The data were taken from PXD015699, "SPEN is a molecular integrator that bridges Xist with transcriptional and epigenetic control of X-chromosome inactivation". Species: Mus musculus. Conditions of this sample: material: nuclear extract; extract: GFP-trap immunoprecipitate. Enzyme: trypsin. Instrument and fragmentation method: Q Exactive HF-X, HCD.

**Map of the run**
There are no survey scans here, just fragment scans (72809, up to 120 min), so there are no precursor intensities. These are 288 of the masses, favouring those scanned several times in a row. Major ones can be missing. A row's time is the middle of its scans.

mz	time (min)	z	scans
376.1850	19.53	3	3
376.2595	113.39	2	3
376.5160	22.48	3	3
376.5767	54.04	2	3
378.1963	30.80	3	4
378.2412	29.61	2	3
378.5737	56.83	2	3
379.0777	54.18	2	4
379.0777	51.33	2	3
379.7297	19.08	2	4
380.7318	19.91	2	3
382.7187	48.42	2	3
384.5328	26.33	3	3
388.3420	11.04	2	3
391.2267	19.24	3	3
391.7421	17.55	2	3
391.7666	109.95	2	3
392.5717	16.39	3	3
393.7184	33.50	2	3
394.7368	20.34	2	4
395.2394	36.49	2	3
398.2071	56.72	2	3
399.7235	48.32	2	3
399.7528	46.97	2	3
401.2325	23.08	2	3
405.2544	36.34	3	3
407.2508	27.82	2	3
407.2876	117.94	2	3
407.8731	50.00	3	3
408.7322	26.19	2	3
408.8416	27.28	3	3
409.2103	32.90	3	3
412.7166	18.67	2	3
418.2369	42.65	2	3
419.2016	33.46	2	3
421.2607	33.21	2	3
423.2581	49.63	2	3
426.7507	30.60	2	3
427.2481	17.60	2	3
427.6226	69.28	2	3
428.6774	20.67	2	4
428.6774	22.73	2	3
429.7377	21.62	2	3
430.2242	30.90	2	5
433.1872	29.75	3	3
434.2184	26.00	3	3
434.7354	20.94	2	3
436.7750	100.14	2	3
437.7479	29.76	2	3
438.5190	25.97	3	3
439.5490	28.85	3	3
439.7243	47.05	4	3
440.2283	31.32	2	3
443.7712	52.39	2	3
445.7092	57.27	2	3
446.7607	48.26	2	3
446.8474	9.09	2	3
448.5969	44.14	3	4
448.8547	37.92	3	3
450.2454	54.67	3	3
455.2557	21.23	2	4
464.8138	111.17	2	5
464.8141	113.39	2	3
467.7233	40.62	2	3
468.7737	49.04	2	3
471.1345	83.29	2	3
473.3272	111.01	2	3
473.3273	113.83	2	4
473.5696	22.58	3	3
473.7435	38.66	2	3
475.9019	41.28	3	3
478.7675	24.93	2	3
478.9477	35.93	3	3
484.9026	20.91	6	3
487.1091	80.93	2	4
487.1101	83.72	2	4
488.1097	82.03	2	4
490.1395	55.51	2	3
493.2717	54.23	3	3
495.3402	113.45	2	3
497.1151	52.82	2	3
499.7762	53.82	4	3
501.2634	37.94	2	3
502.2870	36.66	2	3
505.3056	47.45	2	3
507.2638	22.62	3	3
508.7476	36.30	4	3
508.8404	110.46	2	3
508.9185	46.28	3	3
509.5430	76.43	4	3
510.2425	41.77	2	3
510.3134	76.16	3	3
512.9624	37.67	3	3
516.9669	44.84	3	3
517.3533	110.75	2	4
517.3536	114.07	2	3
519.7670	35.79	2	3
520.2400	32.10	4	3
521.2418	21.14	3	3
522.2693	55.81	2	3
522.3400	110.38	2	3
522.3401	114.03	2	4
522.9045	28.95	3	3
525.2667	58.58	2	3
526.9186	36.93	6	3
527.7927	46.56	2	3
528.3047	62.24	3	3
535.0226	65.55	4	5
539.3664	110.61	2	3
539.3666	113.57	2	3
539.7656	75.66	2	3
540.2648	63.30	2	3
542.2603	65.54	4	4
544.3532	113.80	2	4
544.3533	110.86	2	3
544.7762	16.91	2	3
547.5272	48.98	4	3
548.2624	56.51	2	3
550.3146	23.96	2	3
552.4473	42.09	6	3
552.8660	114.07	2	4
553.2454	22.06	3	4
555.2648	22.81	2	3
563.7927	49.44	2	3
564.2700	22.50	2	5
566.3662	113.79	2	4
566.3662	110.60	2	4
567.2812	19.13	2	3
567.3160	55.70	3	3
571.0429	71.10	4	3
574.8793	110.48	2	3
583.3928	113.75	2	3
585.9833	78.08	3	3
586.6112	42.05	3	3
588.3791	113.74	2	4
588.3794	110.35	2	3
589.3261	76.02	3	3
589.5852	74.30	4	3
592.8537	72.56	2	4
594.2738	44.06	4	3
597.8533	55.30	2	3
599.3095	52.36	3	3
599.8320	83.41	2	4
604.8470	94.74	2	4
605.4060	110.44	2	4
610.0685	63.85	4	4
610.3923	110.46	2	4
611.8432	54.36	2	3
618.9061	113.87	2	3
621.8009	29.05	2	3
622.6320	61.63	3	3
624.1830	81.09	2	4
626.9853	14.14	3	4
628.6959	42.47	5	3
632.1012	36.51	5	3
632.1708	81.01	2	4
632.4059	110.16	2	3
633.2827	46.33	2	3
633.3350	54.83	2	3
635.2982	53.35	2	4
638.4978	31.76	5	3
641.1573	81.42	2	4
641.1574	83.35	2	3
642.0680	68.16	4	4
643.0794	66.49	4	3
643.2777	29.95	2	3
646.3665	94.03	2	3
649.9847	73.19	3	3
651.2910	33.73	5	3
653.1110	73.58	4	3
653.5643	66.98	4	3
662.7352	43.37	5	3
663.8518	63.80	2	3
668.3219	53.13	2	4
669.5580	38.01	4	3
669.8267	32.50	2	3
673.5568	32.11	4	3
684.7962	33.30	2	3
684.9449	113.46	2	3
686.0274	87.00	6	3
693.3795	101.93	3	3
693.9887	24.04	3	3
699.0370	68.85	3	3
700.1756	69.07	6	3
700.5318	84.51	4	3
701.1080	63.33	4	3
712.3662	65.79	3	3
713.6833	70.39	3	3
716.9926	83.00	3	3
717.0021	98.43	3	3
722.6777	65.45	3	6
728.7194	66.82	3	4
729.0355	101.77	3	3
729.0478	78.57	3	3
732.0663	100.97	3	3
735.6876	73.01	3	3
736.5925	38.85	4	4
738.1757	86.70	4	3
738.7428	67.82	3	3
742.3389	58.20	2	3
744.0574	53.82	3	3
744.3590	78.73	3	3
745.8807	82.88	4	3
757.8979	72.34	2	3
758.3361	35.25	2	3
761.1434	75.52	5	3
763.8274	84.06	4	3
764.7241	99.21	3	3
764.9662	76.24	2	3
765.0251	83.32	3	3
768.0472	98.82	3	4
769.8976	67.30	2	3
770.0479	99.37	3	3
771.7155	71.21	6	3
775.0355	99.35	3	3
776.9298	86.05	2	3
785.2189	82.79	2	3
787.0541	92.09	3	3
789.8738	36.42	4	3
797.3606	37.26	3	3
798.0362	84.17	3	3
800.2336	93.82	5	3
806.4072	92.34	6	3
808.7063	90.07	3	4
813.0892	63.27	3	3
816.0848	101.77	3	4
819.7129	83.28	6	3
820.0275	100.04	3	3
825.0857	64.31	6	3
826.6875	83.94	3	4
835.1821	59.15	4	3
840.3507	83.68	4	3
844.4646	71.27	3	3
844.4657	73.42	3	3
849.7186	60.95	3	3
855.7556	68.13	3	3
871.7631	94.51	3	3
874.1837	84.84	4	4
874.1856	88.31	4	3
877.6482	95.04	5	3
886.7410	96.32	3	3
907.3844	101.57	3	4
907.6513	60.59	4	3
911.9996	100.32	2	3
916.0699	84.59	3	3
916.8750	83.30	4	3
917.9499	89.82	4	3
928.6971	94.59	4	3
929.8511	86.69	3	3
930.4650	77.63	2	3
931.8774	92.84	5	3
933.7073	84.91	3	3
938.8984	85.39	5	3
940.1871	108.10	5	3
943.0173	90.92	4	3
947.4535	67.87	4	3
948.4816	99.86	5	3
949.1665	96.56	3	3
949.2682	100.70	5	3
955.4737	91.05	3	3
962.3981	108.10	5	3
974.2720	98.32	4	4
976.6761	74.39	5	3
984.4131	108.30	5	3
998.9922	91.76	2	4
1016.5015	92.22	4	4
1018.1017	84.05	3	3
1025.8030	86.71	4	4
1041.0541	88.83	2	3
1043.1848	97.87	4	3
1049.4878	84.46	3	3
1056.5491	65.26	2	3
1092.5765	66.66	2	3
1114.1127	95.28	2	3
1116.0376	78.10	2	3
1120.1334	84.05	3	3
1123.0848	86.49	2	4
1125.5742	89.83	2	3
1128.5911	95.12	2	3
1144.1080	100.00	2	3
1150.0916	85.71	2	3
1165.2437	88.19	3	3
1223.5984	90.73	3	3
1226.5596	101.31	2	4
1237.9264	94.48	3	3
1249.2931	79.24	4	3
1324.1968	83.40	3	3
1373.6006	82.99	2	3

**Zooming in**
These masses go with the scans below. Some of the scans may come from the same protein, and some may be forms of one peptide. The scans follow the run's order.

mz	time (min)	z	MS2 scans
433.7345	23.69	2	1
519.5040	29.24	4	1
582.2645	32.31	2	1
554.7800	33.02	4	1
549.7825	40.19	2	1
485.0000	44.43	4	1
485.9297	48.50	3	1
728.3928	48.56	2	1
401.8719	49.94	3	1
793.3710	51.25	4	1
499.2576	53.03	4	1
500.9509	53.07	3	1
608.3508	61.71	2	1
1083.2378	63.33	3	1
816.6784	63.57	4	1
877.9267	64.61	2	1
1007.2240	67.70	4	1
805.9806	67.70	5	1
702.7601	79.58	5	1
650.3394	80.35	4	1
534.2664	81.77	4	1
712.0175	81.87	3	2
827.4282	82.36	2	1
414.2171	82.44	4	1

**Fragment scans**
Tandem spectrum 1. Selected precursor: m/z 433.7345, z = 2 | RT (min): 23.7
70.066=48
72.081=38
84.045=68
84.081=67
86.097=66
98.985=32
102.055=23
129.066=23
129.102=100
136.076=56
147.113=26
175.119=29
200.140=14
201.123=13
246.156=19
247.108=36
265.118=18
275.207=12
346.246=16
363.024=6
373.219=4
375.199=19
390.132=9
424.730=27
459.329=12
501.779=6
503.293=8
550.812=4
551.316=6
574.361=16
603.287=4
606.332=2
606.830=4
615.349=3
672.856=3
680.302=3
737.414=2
Peptide: EYDLAKK
Reliability: secure
Peaks accounted for:
- 129.102: y1-H2O
- 84.045: Imm-E-H2O
- 84.081: Imm-K-NH3
- 86.097: Imm-L/I
- 136.076: Imm-Y
- 424.730: p-H2O^2
- 147.113: y1
- 102.055: a1
- 265.118: a2
- 574.361: y5
- 346.246: y3
- 459.329: y4
- 275.207: y2
- 390.132: b3-H2O
- 737.414: y6

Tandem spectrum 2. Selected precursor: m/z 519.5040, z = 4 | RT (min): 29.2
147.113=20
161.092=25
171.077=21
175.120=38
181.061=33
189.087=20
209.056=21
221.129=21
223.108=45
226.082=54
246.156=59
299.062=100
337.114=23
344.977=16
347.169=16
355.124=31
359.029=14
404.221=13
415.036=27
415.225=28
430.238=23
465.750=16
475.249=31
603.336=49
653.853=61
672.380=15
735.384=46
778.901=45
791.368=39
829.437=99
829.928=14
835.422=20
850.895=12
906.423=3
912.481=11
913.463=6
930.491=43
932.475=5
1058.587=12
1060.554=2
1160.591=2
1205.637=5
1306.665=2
Peptide: ENSSTSYTFKTPEKAQEK
Reliability: secure
Peaks accounted for:
- 829.437: y7
- 653.853: y11^2
- 226.082: b2-H2O
- 603.336: y5
- 735.384: y12^2
- 778.901: y13^2
- 930.491: y8
- 475.249: y4
- 415.225: y7^2
- 161.092: ST-CO internal
- 171.077: ST-H2O internal
- 147.113: y1
- 189.087: ST internal
- 465.750: y8^2
- 404.221: y3
- 1058.587: y9
- 912.481: y8-H2O
- 913.463: y8-NH3
- 1205.637: y10

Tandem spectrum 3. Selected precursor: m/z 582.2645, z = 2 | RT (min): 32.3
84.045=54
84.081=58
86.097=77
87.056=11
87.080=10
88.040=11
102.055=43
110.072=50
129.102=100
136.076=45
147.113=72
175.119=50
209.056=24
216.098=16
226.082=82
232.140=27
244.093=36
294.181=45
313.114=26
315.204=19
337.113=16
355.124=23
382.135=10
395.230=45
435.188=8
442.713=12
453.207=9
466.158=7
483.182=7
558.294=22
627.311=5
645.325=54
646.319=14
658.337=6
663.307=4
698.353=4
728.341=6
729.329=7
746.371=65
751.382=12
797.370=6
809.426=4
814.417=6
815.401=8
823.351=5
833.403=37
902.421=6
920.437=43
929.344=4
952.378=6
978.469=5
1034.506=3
Peptide: ENSSTSYTFK
Reliability: secure
Peaks accounted for:
- 129.102: y1-H2O
- 226.082: b2-H2O
- 147.113: y1
- 746.371: y6
- 84.081: Imm-K-NH3
- 84.045: Imm-E-H2O
- 645.325: y5
- 294.181: y2
- 136.076: Imm-Y
- 395.230: y3
- 102.055: a1
- 920.437: y8
- 833.403: y7
- 244.093: b2
- 313.114: b3-H2O
- 558.294: y4
- 216.098: a2
- 87.056: Imm-N
- 815.401: y7-H2O
- 902.421: y8-H2O
- 627.311: y5-H2O

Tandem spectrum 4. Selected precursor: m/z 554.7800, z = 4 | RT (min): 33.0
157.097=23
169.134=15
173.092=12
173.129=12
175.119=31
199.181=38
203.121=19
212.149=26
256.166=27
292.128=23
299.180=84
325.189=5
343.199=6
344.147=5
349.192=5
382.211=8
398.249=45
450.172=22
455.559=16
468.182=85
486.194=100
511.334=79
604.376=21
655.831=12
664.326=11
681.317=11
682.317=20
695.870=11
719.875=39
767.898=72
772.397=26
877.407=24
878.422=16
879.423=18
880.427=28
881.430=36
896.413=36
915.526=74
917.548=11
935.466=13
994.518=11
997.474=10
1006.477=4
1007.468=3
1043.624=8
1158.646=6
Peptide: HSSSSPVSGTMDKPVDLSTRK
Reliability: probable
Peaks accounted for:
- 486.194: b5
- 468.182: b5-H2O
- 915.526: y8
- 767.898: y14^2
- 292.128: b6^2
- 604.376: y5
- 682.317: b7
- 695.870: y12^2
- 1043.624: y9
- 1158.646: y10

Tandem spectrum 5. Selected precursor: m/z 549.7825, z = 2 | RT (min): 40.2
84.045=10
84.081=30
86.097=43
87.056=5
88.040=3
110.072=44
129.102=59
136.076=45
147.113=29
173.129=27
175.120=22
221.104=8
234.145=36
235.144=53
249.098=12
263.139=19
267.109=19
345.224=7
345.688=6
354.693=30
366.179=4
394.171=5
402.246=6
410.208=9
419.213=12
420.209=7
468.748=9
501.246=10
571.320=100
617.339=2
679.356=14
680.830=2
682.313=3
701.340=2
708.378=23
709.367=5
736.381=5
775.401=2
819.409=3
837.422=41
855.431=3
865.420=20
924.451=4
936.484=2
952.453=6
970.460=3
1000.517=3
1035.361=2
Peptide: LFRFDGESK
Reliability: secure
Peaks accounted for:
- 129.102: y1-H2O
- 86.097: Imm-L/I
- 837.422: a7
- 234.145: y2
- 84.081: Imm-K-NH3
- 147.113: y1
- 708.378: a6
- 865.420: b7
- 679.356: b5
- 84.045: Imm-E-H2O
- 420.209: y4
- 952.453: b8
- 736.381: b6
- 88.040: Imm-D

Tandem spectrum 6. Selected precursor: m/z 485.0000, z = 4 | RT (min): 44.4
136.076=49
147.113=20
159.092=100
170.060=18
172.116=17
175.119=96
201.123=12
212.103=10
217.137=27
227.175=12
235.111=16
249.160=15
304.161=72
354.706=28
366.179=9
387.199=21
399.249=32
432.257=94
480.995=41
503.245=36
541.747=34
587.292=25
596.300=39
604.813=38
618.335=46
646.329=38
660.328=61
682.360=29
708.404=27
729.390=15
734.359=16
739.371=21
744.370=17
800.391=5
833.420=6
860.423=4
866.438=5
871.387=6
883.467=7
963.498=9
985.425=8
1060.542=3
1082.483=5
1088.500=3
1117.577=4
Peptide: LYRWDRDVSQWKER
Reliability: secure
Peaks accounted for:
- 159.092: Imm-W
- 175.119: y1
- 432.257: y3
- 304.161: y2
- 660.328: b10^2
- 136.076: Imm-Y
- 618.335: y4
- 596.300: b9^2
- 646.329: p^3
- 503.245: b7^2
- 587.292: b9-H2O^2
- 734.359: b5
- 249.160: a2
- 833.420: y6

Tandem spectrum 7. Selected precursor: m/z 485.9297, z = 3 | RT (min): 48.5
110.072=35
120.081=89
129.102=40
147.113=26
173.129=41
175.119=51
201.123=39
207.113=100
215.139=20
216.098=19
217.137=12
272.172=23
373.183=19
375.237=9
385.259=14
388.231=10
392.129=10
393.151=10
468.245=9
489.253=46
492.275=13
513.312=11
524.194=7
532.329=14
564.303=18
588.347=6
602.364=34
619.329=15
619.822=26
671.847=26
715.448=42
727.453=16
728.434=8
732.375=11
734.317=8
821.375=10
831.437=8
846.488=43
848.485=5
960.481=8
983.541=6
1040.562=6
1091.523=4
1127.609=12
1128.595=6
Peptide: LSQSGHMLLNLSR
Reliability: secure
Peaks accounted for:
- 175.119: y1
- 846.488: y7
- 715.448: y6
- 173.129: a2
- 201.123: b2
- 110.072: Imm-H
- 602.364: y5
- 671.847: y12^2
- 619.822: y11-NH3^2
- 216.098: SQ internal
- 564.303: y10^2
- 619.329: y11-H2O^2
- 492.275: y8^2
- 1127.609: y10
- 375.237: y3
- 1040.562: y9
- 983.541: y8
Likely co-fragmented peptide: SFMMEVKDPNMK (3+, m/z 486.23): y1 147.113, y4 489.253, y6 732.375, y7 831.437, y8 960.481, y9 1091.523

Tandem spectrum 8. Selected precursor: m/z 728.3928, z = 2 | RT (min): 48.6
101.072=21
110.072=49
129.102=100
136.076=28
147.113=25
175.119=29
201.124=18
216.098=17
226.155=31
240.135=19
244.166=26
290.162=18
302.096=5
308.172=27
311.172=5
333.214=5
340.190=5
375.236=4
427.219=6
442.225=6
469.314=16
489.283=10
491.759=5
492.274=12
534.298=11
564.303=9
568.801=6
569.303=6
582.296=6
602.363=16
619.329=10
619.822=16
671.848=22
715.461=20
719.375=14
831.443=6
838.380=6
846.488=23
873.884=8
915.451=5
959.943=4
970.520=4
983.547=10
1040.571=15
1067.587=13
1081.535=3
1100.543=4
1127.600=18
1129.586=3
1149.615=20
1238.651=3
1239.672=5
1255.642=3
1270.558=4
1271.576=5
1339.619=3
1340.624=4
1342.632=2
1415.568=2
Same neutral mass as scan 7, in a different charge state and at about the same time. Shared peaks include scan 7's y5, y7, y8, y8^2, y9, y10, y10^2 and y12^2.
Peptide: LSQSGHMLLNLSR
Reliability: secure
Peaks accounted for:
- 110.072: Imm-H
- 175.119: y1
- 846.488: y7
- 671.848: y12^2
- 101.072: Imm-Q
- 201.124: b2
- 1127.600: y10
- 619.822: y11-NH3^2
- 602.363: y5
- 1040.571: y9
- 492.274: y8^2
- 489.283: y4
- 983.547: y8
- 619.329: y11-H2O^2
- 564.303: y10^2
- 311.172: b3-H2O
- 375.236: y3

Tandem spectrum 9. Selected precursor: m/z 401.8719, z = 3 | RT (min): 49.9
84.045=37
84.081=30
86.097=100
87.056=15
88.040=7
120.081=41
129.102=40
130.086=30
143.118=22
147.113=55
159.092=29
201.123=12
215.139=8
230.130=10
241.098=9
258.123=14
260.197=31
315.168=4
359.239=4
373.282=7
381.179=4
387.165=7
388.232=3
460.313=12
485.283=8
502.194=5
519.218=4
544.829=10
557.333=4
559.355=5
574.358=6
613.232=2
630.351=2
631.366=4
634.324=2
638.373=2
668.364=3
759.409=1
Peptide: WAEDQNSLLK
Reliability: secure
Peaks accounted for:
- 86.097: Imm-L/I
- 147.113: y1
- 129.102: y1-H2O
- 84.045: Imm-E-H2O
- 260.197: y2
- 130.086: y1-NH3
- 84.081: Imm-K-NH3
- 159.092: Imm-W
- 87.056: Imm-N
- 258.123: b2
- 460.313: y4
- 201.123: SL internal
- 230.130: a2
- 387.165: b3
- 373.282: y3
- 88.040: Imm-D
- 574.358: y5
- 502.194: b4
- 315.168: NSL internal
- 557.333: y5-NH3
- 613.232: b5-NH3

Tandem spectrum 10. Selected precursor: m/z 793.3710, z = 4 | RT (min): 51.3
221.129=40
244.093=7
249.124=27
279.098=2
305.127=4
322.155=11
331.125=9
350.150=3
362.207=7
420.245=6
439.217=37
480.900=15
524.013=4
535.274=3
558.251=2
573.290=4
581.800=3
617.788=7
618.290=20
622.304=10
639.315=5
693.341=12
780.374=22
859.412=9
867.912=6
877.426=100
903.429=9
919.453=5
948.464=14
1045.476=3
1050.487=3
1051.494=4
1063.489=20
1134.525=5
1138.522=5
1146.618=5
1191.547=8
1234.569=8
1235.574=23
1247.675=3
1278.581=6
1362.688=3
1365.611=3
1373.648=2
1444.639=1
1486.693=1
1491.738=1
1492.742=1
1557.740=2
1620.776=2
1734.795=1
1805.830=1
Peptide: TFLTNDQVKVTDEENASSGADAPSASDTTAK
Reliability: secure
Peaks accounted for:
- 877.426: y9
- 221.129: a2
- 439.217: y9^2
- 249.124: b2
- 780.374: y8
- 1063.489: y11
- 948.464: y10
- 693.341: y7
- 622.304: y6
- 903.429: b16^2
- 859.412: y9-H2O
- 331.125: TND internal
- 1191.547: y13
- 244.093: DQ internal
- 362.207: b3
- 420.245: y4
- 1278.581: y14
- 867.912: b15^2
- 919.453: b8
- 1146.618: b10
- 1138.522: b22-H2O^2
- 1134.525: y12
- 535.274: y5
- 1365.611: y15
- 1045.476: y11-H2O
- 1362.688: b12
- 1620.776: b14
- 1492.742: b13 13C
- 1491.738: b13

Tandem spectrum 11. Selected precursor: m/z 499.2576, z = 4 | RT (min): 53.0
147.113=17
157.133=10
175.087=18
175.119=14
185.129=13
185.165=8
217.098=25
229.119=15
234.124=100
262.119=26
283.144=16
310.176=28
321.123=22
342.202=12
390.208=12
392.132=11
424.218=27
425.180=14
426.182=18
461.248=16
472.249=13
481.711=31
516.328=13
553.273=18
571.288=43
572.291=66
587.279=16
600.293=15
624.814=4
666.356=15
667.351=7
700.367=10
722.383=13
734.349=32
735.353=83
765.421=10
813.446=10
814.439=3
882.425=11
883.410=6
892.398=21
Peptide: VELVTGEEDEKVLYSQR
Reliability: probable
Peaks accounted for:
- 553.273: y4
- 666.356: y5
- 229.119: b2
- 175.119: y1
- 342.202: b3
- 390.208: y3
- 765.421: y6
- 624.814: y10-H2O^2
Likely co-fragmented peptide: LALLDAPER (2+, m/z 499.29): b2 185.129, y4 472.249, y5 587.279, y6 700.367, y7 813.446

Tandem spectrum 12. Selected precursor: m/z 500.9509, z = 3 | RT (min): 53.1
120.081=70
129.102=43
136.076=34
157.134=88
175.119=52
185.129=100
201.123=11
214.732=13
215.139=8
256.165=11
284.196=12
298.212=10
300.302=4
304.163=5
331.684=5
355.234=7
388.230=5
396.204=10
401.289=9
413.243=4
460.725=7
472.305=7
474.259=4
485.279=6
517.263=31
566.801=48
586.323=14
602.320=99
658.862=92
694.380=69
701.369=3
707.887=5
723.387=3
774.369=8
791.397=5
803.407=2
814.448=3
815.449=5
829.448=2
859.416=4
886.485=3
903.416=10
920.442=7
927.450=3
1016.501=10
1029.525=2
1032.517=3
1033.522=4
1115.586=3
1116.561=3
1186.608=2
Peptide: IAIAVLEETTRER
Reliability: secure
Peaks accounted for:
- 185.129: b2
- 602.320: y10^2
- 658.862: y11^2
- 157.134: a2
- 694.380: y12^2
- 175.119: y1
- 566.801: y9^2
- 517.263: y8^2
- 284.196: IAV internal
- 256.165: AIA internal
- 298.212: b3
- 903.416: y7-NH3
- 1016.501: y8-NH3
- 396.204: y6^2
- 774.369: y6-NH3
- 460.725: y7^2
- 920.442: y7
- 355.234: AIAV internal
- 791.397: y6
- 331.684: y5^2
- 304.163: y2
- 1033.522: y8
- 1186.608: y10-NH3

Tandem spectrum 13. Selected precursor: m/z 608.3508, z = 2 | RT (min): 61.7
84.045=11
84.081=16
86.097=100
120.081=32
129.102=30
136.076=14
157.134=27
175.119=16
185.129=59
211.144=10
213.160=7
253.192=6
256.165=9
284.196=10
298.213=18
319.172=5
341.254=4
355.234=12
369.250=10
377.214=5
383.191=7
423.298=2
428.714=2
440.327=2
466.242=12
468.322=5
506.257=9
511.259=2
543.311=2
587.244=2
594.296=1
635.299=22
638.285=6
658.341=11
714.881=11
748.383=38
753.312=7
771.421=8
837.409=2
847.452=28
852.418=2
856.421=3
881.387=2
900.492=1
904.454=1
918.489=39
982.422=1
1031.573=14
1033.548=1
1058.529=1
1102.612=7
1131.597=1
Against scan 12, this peptide measures about 285.14 Da lighter. Recurring here: scan 12's b2, b3 and y1. Shifted by that mass: that scan's y6 to 506.257 (y4 here), y7 to 635.299 (y5 here), y8 to 748.383 (y6 here).
Peptide: IAIAVLEETTR
Reliability: secure
Peaks accounted for:
- 86.097: Imm-L/I
- 185.129: b2
- 918.489: y8
- 748.383: y6
- 847.452: y7
- 157.134: a2
- 635.299: y5
- 298.213: b3
- 175.119: y1
- 1031.573: y9
- 355.234: AIAV internal
- 84.045: Imm-E-H2O
- 369.250: b4
- 284.196: IAV internal
- 256.165: AIA internal
- 506.257: y4
- 1102.612: y10
- 213.160: VL internal
- 377.214: y3
- 468.322: b5
- 341.254: a4
Likely co-fragmented peptide: KEKEVIMRADDLLPLGDQTQDGDFGSR (5+, m/z 607.51): y3 319.172, y4 466.242, y6 638.285, y7 753.312, y9 982.422

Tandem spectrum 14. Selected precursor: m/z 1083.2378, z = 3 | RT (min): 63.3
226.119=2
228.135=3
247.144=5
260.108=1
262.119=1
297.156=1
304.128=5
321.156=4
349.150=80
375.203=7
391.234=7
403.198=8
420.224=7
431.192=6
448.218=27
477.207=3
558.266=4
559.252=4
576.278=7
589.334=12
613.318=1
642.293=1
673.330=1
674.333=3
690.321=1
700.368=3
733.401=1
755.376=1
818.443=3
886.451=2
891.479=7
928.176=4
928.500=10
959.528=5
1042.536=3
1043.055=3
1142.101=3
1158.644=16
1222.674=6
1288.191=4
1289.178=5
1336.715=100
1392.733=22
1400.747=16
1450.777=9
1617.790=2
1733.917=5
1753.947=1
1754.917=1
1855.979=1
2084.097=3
Peptide: SNFVQPMQGEVIR[Dimethyl]PPLTTPAHTTQPTPFK
Reliability: uncertain
Peaks accounted for:
- 1336.715: y24^2
- 349.150: b3
- 448.218: b4
- 1158.644: y21^2
- 1400.747: y25^2
- 589.334: y5
- 576.278: b5
- 420.224: a4
- 375.203: FVQ internal
- 391.234: y3
- 431.192: b4-NH3
- 1222.674: y22^2
- 247.144: FV internal
- 1733.917: y16
- 959.528: y17^2
- 1288.191: y23^2
- 321.156: a3
- 558.266: b5-H2O
- 559.252: b5-NH3
- 818.443: y7
- 228.135: VQ internal
- 700.368: y6-NH3
- 226.119: QP internal
- 673.330: b6
- 262.119: NF internal
- 260.108: MQ internal
- 642.293: PMQGEV internal

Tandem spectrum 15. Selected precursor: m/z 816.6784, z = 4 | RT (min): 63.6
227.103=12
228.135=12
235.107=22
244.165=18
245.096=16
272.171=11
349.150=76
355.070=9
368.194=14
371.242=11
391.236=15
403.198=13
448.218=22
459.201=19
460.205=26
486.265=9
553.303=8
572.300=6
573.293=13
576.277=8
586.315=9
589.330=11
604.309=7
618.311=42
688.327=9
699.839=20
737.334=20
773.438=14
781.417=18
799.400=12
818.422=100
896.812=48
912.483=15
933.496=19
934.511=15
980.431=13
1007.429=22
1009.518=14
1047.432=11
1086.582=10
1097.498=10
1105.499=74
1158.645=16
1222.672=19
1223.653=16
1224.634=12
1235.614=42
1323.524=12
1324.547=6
Peptide: SNFVQPM[Oxidation]QGEVIR[Dimethyl]PPLTTPAHTTQPTPFK
Reliability: outside chance
Peaks accounted for:
- 349.150: b3
- 896.812: y24^3
- 448.218: b4
- 1222.672: y22^2
- 1223.653: b22^2
- 1158.645: y21^2
- 391.236: y3
- 1224.634: y11
- 589.330: y5
- 576.277: b5
- 604.309: y11-NH3^2
- 572.300: y5-NH3

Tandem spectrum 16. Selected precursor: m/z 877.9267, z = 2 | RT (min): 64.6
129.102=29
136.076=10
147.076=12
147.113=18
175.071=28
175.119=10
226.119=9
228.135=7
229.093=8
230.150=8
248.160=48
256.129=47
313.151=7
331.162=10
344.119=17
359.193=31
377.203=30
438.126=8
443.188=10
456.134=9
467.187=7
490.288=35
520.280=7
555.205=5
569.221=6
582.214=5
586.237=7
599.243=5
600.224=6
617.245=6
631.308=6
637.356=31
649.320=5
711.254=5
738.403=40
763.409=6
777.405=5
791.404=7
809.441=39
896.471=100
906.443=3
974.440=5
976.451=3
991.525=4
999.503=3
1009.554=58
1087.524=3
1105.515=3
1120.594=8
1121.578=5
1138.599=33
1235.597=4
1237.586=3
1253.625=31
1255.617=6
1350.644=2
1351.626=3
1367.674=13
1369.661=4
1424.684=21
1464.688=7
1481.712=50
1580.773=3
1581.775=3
Peptide: SSVGGNDELSATFLETK
Reliability: secure
Peaks accounted for:
- 896.471: y8
- 1009.554: y9
- 1481.712: y14
- 248.160: y2
- 256.129: b3-H2O
- 738.403: y6
- 809.441: y7
- 490.288: y4
- 1138.599: y10
- 359.193: y3-H2O
- 637.356: y5
- 1253.625: y11
- 377.203: y3
- 129.102: y1-H2O
- 175.071: b2
- 1424.684: y13
- 147.113: y1
- 344.119: GGND internal
- 1367.674: y12
- 147.076: a2
- 331.162: b4
- 229.093: GGN internal
- 230.150: y2-H2O
- 1120.594: y10-H2O
- 313.151: b4-H2O
- 1464.688: y14-NH3
- 600.224: b7-NH3
- 599.243: b7-H2O
- 1121.578: y10-NH3
- 1581.775: y15 13C
- 1580.773: y15
- 1350.644: y12-NH3

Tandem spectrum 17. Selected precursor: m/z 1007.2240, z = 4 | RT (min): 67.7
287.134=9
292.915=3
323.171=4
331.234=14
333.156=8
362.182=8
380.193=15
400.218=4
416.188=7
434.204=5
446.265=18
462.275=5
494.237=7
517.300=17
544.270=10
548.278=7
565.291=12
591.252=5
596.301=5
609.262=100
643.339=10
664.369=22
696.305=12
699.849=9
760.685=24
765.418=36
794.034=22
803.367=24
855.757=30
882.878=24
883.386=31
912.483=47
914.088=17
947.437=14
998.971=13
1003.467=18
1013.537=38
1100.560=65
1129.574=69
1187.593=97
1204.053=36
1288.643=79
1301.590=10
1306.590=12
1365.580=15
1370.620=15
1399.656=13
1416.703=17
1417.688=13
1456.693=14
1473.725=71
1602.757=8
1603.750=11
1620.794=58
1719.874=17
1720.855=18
Peptide: HLENDPSFQAHDTSGQKNGSGVVFGQTSSTFTFADLAK
Reliability: secure
Peaks accounted for:
- 609.262: b5
- 1187.593: y11
- 1288.643: y12
- 1473.725: y14
- 1100.560: y10
- 1620.794: y15
- 912.483: y8
- 1013.537: y9
- 765.418: y7
- 883.386: b16^2 13C
- 882.878: b16^2
- 664.369: y6
- 446.265: y4
- 1719.874: y16
- 1416.703: y13
- 517.300: y5
- 380.193: b3
- 331.234: y3
- 1456.693: y14-NH3
- 696.305: b12^2
- 1603.750: y15-NH3
- 699.849: y13-H2O^2
- 287.134: GQT internal
- 333.156: FGQ internal
- 362.182: b3-H2O
- 494.237: b4
- 434.204: SFQA internal
- 591.252: b5-H2O

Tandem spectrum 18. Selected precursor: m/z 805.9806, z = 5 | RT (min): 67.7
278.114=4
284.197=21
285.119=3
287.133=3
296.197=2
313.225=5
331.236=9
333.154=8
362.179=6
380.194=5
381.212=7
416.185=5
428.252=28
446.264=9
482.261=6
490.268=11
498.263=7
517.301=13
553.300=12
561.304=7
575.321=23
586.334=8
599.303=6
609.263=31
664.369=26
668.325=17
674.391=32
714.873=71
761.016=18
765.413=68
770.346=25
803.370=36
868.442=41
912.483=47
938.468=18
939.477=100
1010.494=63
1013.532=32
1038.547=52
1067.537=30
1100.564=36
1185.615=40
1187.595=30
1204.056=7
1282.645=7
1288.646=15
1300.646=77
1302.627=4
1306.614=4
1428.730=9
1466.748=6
Same neutral mass as scan 17, in a different charge state and at about the same time. The peaks in common include scan 17's y5, y6, y7, y8, y9, y10, y11 and y12.
Peptide: HLENDPSFQAHDTSGQKNGSGVVFGQTSSTFTFADLAK
Reliability: probable
Peaks accounted for:
- 765.413: y7
- 912.483: y8
- 1100.564: y10
- 1013.532: y9
- 609.263: b5
- 1187.595: y11
- 1067.537: y21^2
- 428.252: y4-H2O
- 664.369: y6
- 1288.646: y12
- 517.301: y5
- 331.236: y3
- 446.264: y4
- 333.154: FGQ internal
- 498.263: y9-H2O^2
- 362.179: b3-H2O
- 380.194: b3
Likely co-fragmented peptide: ALKDFVASIDATYAK (2+, m/z 806.93): b3 313.225, y3 381.212, y4 482.261, y5 553.300, b5 575.321, y6 668.325, b6 674.391, y8 868.442, y9 939.477, y10 1038.547, y11 1185.615, y12 1300.646, y13 1428.730, b14 1466.748

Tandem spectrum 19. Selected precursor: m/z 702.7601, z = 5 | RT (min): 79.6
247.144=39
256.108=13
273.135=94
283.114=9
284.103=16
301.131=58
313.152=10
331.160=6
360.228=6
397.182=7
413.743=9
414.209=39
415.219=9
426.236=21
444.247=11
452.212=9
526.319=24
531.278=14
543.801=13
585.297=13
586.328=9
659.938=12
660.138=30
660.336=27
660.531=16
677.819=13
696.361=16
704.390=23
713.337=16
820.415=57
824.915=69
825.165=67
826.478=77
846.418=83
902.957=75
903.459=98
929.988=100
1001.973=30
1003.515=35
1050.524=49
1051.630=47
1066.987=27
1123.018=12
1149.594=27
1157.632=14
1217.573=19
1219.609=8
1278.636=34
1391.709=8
Peptide: LTPNAGSDRSFVWHALDYADELPKPEQLAIR
Reliability: uncertain
Peaks accounted for:
- 826.478: y7
- 820.415: b15^2
- 1051.630: y9
- 1278.636: b23^2
- 660.138: y29^5 13C
- 660.336: y29^5 13C2
- 526.319: y9^2
- 426.236: b4
- 660.531: y29^5 13C3
- 659.938: y29^5
- 413.743: y7^2

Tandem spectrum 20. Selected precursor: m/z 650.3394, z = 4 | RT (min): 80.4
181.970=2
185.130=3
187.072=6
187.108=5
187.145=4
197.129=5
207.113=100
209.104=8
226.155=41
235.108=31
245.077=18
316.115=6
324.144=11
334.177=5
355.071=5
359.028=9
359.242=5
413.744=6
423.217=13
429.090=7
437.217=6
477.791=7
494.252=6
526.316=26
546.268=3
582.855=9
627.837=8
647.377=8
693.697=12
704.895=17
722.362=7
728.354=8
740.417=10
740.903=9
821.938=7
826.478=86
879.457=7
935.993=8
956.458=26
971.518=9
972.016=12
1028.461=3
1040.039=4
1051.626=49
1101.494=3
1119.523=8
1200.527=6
Peptide: SFVWHALDYADELPKPEQLAIR
Reliability: secure
Peaks accounted for:
- 207.113: a2
- 826.478: y7
- 1051.626: y9
- 226.155: PK internal
- 235.108: b2
- 956.458: b8
- 526.316: y9^2
- 245.077: DE internal
- 704.895: y12^2
- 423.217: VWH internal
- 972.016: y17^2 13C
- 693.697: y18^3
- 324.144: WH internal
- 740.417: y13^2
- 971.518: y17^2
- 582.855: y10^2
- 728.354: b6
- 647.377: y11^2
- 935.993: y16^2
- 209.104: HA internal
- 1119.523: b9
- 821.938: y14^2
- 477.791: y8^2
- 879.457: y15^2
- 413.744: y7^2
- 187.072: AD internal
- 494.252: VWHA internal
- 437.217: HALD internal
- 316.115: ADE internal
- 359.242: y3
- 334.177: b3
- 1040.039: y18^2
- 185.130: AL internal

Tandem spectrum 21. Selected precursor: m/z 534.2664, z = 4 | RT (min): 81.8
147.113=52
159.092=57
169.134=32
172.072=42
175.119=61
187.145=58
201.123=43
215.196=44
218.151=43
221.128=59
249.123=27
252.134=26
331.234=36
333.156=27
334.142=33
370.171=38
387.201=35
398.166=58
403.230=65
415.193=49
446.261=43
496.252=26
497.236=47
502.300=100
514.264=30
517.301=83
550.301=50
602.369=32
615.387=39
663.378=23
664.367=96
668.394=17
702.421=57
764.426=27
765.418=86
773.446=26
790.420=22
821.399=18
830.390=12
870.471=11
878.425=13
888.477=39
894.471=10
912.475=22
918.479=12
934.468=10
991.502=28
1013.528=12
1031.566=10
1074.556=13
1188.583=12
Relative to scan 18, the neutral mass is about 1891.83 Da lighter. The peaks in common include that scan's y3, y4, y5, y6, y7, y8 and y9.
Peptide: NGSGVVFGQTSSTFTFADLAK
Reliability: secure
Peaks accounted for:
- 664.367: y6
- 765.418: y7
- 517.301: y5
- 221.128: TF-CO internal
- 398.166: b5-NH3
- 147.113: y1
- 415.193: b5
- 497.236: b6-NH3
- 218.151: y2
- 201.123: y2-NH3
- 446.261: y4
- 172.072: b2
- 331.234: y3
- 387.201: a5
- 334.142: FAD internal
- 514.264: b6
- 333.156: FGQ internal
- 249.123: TF internal
- 496.252: b6-H2O
- 912.475: y8
- 1013.528: y9
- 894.471: y8-H2O
Likely co-fragmented peptide: IMGNIWDASLVVER (3+, m/z 534.95): y1 175.119, y3 403.230, y4 502.300, y5 615.387, b7 830.390, y8 888.477, y9 1074.556

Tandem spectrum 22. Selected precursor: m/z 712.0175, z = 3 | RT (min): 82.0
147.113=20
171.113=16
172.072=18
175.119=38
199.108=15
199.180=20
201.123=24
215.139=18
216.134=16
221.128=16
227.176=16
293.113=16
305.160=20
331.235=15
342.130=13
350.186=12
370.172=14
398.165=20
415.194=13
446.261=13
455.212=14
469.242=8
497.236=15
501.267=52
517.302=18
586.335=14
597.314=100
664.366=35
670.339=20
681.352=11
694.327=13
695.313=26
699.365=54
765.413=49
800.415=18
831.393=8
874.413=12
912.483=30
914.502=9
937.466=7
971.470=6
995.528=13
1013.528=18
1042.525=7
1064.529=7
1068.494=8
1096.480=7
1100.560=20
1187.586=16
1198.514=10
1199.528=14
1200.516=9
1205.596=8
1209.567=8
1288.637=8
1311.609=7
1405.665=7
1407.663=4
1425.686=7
The same neutral mass as scan 21, in a different charge state and at about the same time. Shared peaks include that scan's y1, y3, y4, y5, y6, y7, y8 and y9.
Peptide: NGSGVVFGQTSSTFTFADLAK
Reliability: secure
Peaks accounted for:
- 765.413: y7
- 664.366: y6
- 912.483: y8
- 201.123: y2-NH3
- 1100.560: y10
- 398.165: b5-NH3
- 147.113: y1
- 517.302: y5
- 1013.528: y9
- 172.072: b2
- 1187.586: y11
- 497.236: b6-NH3
- 331.235: y3
- 446.261: y4
- 995.528: y9-H2O
- 415.194: b5
- 1288.637: y12
Likely co-fragmented peptide: SKPEDLPSDNDILIVYELTPTPEQK (4+, m/z 711.12): b2 216.134, y4 501.267, b6 670.339, y6 699.365, y7 800.415, b11 1198.514, y10 1205.596, b12 1311.609

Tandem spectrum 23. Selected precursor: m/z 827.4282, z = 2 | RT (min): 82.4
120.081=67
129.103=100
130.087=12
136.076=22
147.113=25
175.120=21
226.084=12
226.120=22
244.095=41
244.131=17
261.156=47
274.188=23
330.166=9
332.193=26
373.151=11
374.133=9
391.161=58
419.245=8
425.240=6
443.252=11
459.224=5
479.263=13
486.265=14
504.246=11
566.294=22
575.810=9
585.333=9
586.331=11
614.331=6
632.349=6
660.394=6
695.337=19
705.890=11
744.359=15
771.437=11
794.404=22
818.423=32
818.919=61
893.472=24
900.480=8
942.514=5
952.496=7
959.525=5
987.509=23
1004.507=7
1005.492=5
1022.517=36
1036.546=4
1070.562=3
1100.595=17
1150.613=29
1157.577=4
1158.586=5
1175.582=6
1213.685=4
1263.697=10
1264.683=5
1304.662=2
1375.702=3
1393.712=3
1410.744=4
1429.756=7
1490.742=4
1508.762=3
Peptide: QDFLKEVVESFANK
Reliability: secure
Peaks accounted for:
- 129.103: y1-H2O
- 120.081: Imm-F
- 818.919: p-NH3^2
- 391.161: b3
- 261.156: y2
- 244.095: b2
- 1022.517: y9
- 818.423: p-H2O^2
- 1150.613: y10
- 332.193: y3
- 147.113: y1
- 893.472: y8
- 566.294: y5
- 794.404: y7
- 695.337: y6
- 244.131: y2-NH3
- 744.359: b6-NH3
- 479.263: y4
- 130.087: y1-NH3
- 226.084: b2-H2O
- 373.151: b3-H2O
- 504.246: b4
- 705.890: y12^2
- 1263.697: y11
- 374.133: b3-NH3
- 575.810: y10^2
- 1004.507: y9-H2O
- 614.331: b5-H2O
- 1005.492: y9-NH3
- 1158.586: b10-H2O 13C
- 959.525: b8
- 1157.577: b10-H2O
- 1070.562: b9-H2O
- 1393.712: b12
- 1375.702: b12-H2O
- 1508.762: y13-NH3
- 1304.662: b11-H2O

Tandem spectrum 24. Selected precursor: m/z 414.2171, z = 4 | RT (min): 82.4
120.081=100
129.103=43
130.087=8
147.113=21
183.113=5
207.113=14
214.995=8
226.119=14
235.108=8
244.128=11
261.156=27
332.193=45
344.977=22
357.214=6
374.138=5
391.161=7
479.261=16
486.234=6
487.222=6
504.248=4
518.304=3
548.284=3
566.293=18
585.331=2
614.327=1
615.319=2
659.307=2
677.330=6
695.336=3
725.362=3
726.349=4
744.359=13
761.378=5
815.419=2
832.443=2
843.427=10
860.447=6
Same neutral mass as scan 23, in a different charge state and at about the same time. The peaks in common include scan 23's b3, b4, y1, y2, y3, y4, y5 and y6.
Peptide: QDFLKEVVESFANK
Reliability: secure
Peaks accounted for:
- 120.081: Imm-F
- 332.193: y3
- 129.103: y1-H2O
- 261.156: y2
- 147.113: y1
- 566.293: y5
- 479.261: y4
- 207.113: SF-CO internal
- 744.359: b6-NH3
- 244.128: y2-NH3
- 843.427: b7-NH3
- 235.108: SF internal
- 130.087: y1-NH3
- 391.161: b3
- 677.330: y6-H2O
- 860.447: b7
- 487.222: b4-NH3
- 357.214: KEV internal
- 486.234: b4-H2O
- 374.138: b3-NH3
- 761.378: b6
- 504.248: b4
- 548.284: y5-H2O
- 695.336: y6
- 615.319: b5-NH3
- 614.327: b5-H2O

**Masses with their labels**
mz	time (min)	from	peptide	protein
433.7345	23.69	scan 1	EYDLAKK	Ranbp2
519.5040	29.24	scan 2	ENSSTSYTFKTPEKAQEK	Ranbp2
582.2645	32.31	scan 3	ENSSTSYTFK	Ranbp2
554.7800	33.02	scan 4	HSSSSPVSGTMDKPVDLSTRK	Ranbp2
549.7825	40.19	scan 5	LFRFDGESK	Ranbp2
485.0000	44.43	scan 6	LYRWDRDVSQWKER	Ranbp2
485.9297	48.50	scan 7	LSQSGHMLLNLSR	Ranbp2
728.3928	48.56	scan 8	LSQSGHMLLNLSR	Ranbp2
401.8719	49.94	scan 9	WAEDQNSLLK	Ranbp2
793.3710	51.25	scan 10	TFLTNDQVKVTDEENASSGADAPSASDTTAK	Ranbp2
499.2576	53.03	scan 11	VELVTGEEDEKVLYSQR	Ranbp2
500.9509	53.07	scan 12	IAIAVLEETTRER	Ranbp2
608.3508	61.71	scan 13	IAIAVLEETTR	Ranbp2
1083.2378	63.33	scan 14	SNFVQPMQGEVIR[Dimethyl]PPLTTPAHTTQPTPFK (only a guess)	Ranbp2, if the peptide is right
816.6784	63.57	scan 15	SNFVQPM[Oxidation]QGEVIR[Dimethyl]PPLTTPAHTTQPTPFK (only a guess)	Ranbp2, if the peptide is right
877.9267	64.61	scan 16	SSVGGNDELSATFLETK	Ranbp2
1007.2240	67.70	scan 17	HLENDPSFQAHDTSGQKNGSGVVFGQTSSTFTFADLAK	Ranbp2
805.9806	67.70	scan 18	HLENDPSFQAHDTSGQKNGSGVVFGQTSSTFTFADLAK	Ranbp2
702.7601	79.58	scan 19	LTPNAGSDRSFVWHALDYADELPKPEQLAIR (uncertain)	Ranbp2, if the peptide is right
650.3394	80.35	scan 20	SFVWHALDYADELPKPEQLAIR	Ranbp2
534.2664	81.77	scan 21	NGSGVVFGQTSSTFTFADLAK	Ranbp2
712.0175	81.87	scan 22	NGSGVVFGQTSSTFTFADLAK	Ranbp2
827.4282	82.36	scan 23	QDFLKEVVESFANK	Ranbp2
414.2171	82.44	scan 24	QDFLKEVVESFANK	Ranbp2

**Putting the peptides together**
- Scans 1, 2, 3, 4, 5, 6, 7, 8, 9, 10, 11, 12, 13, 16, 17, 18, 20, 21, 22, 23 and 24: 17 peptides of E3 SUMO-protein ligase RanBP2 (Ranbp2, Q9ERU9). These scans cover residues 41-47, 271-287, 351-363, 366-379, 803-812, 1195-1203, 1257-1278, 1752-1789, 1860-1876, 2019-2049, 2304-2316, 2440-2457, 2637-2657 and 2769-2782 of its 3053 residues. Scans 14, 15 and 19 may belong here too.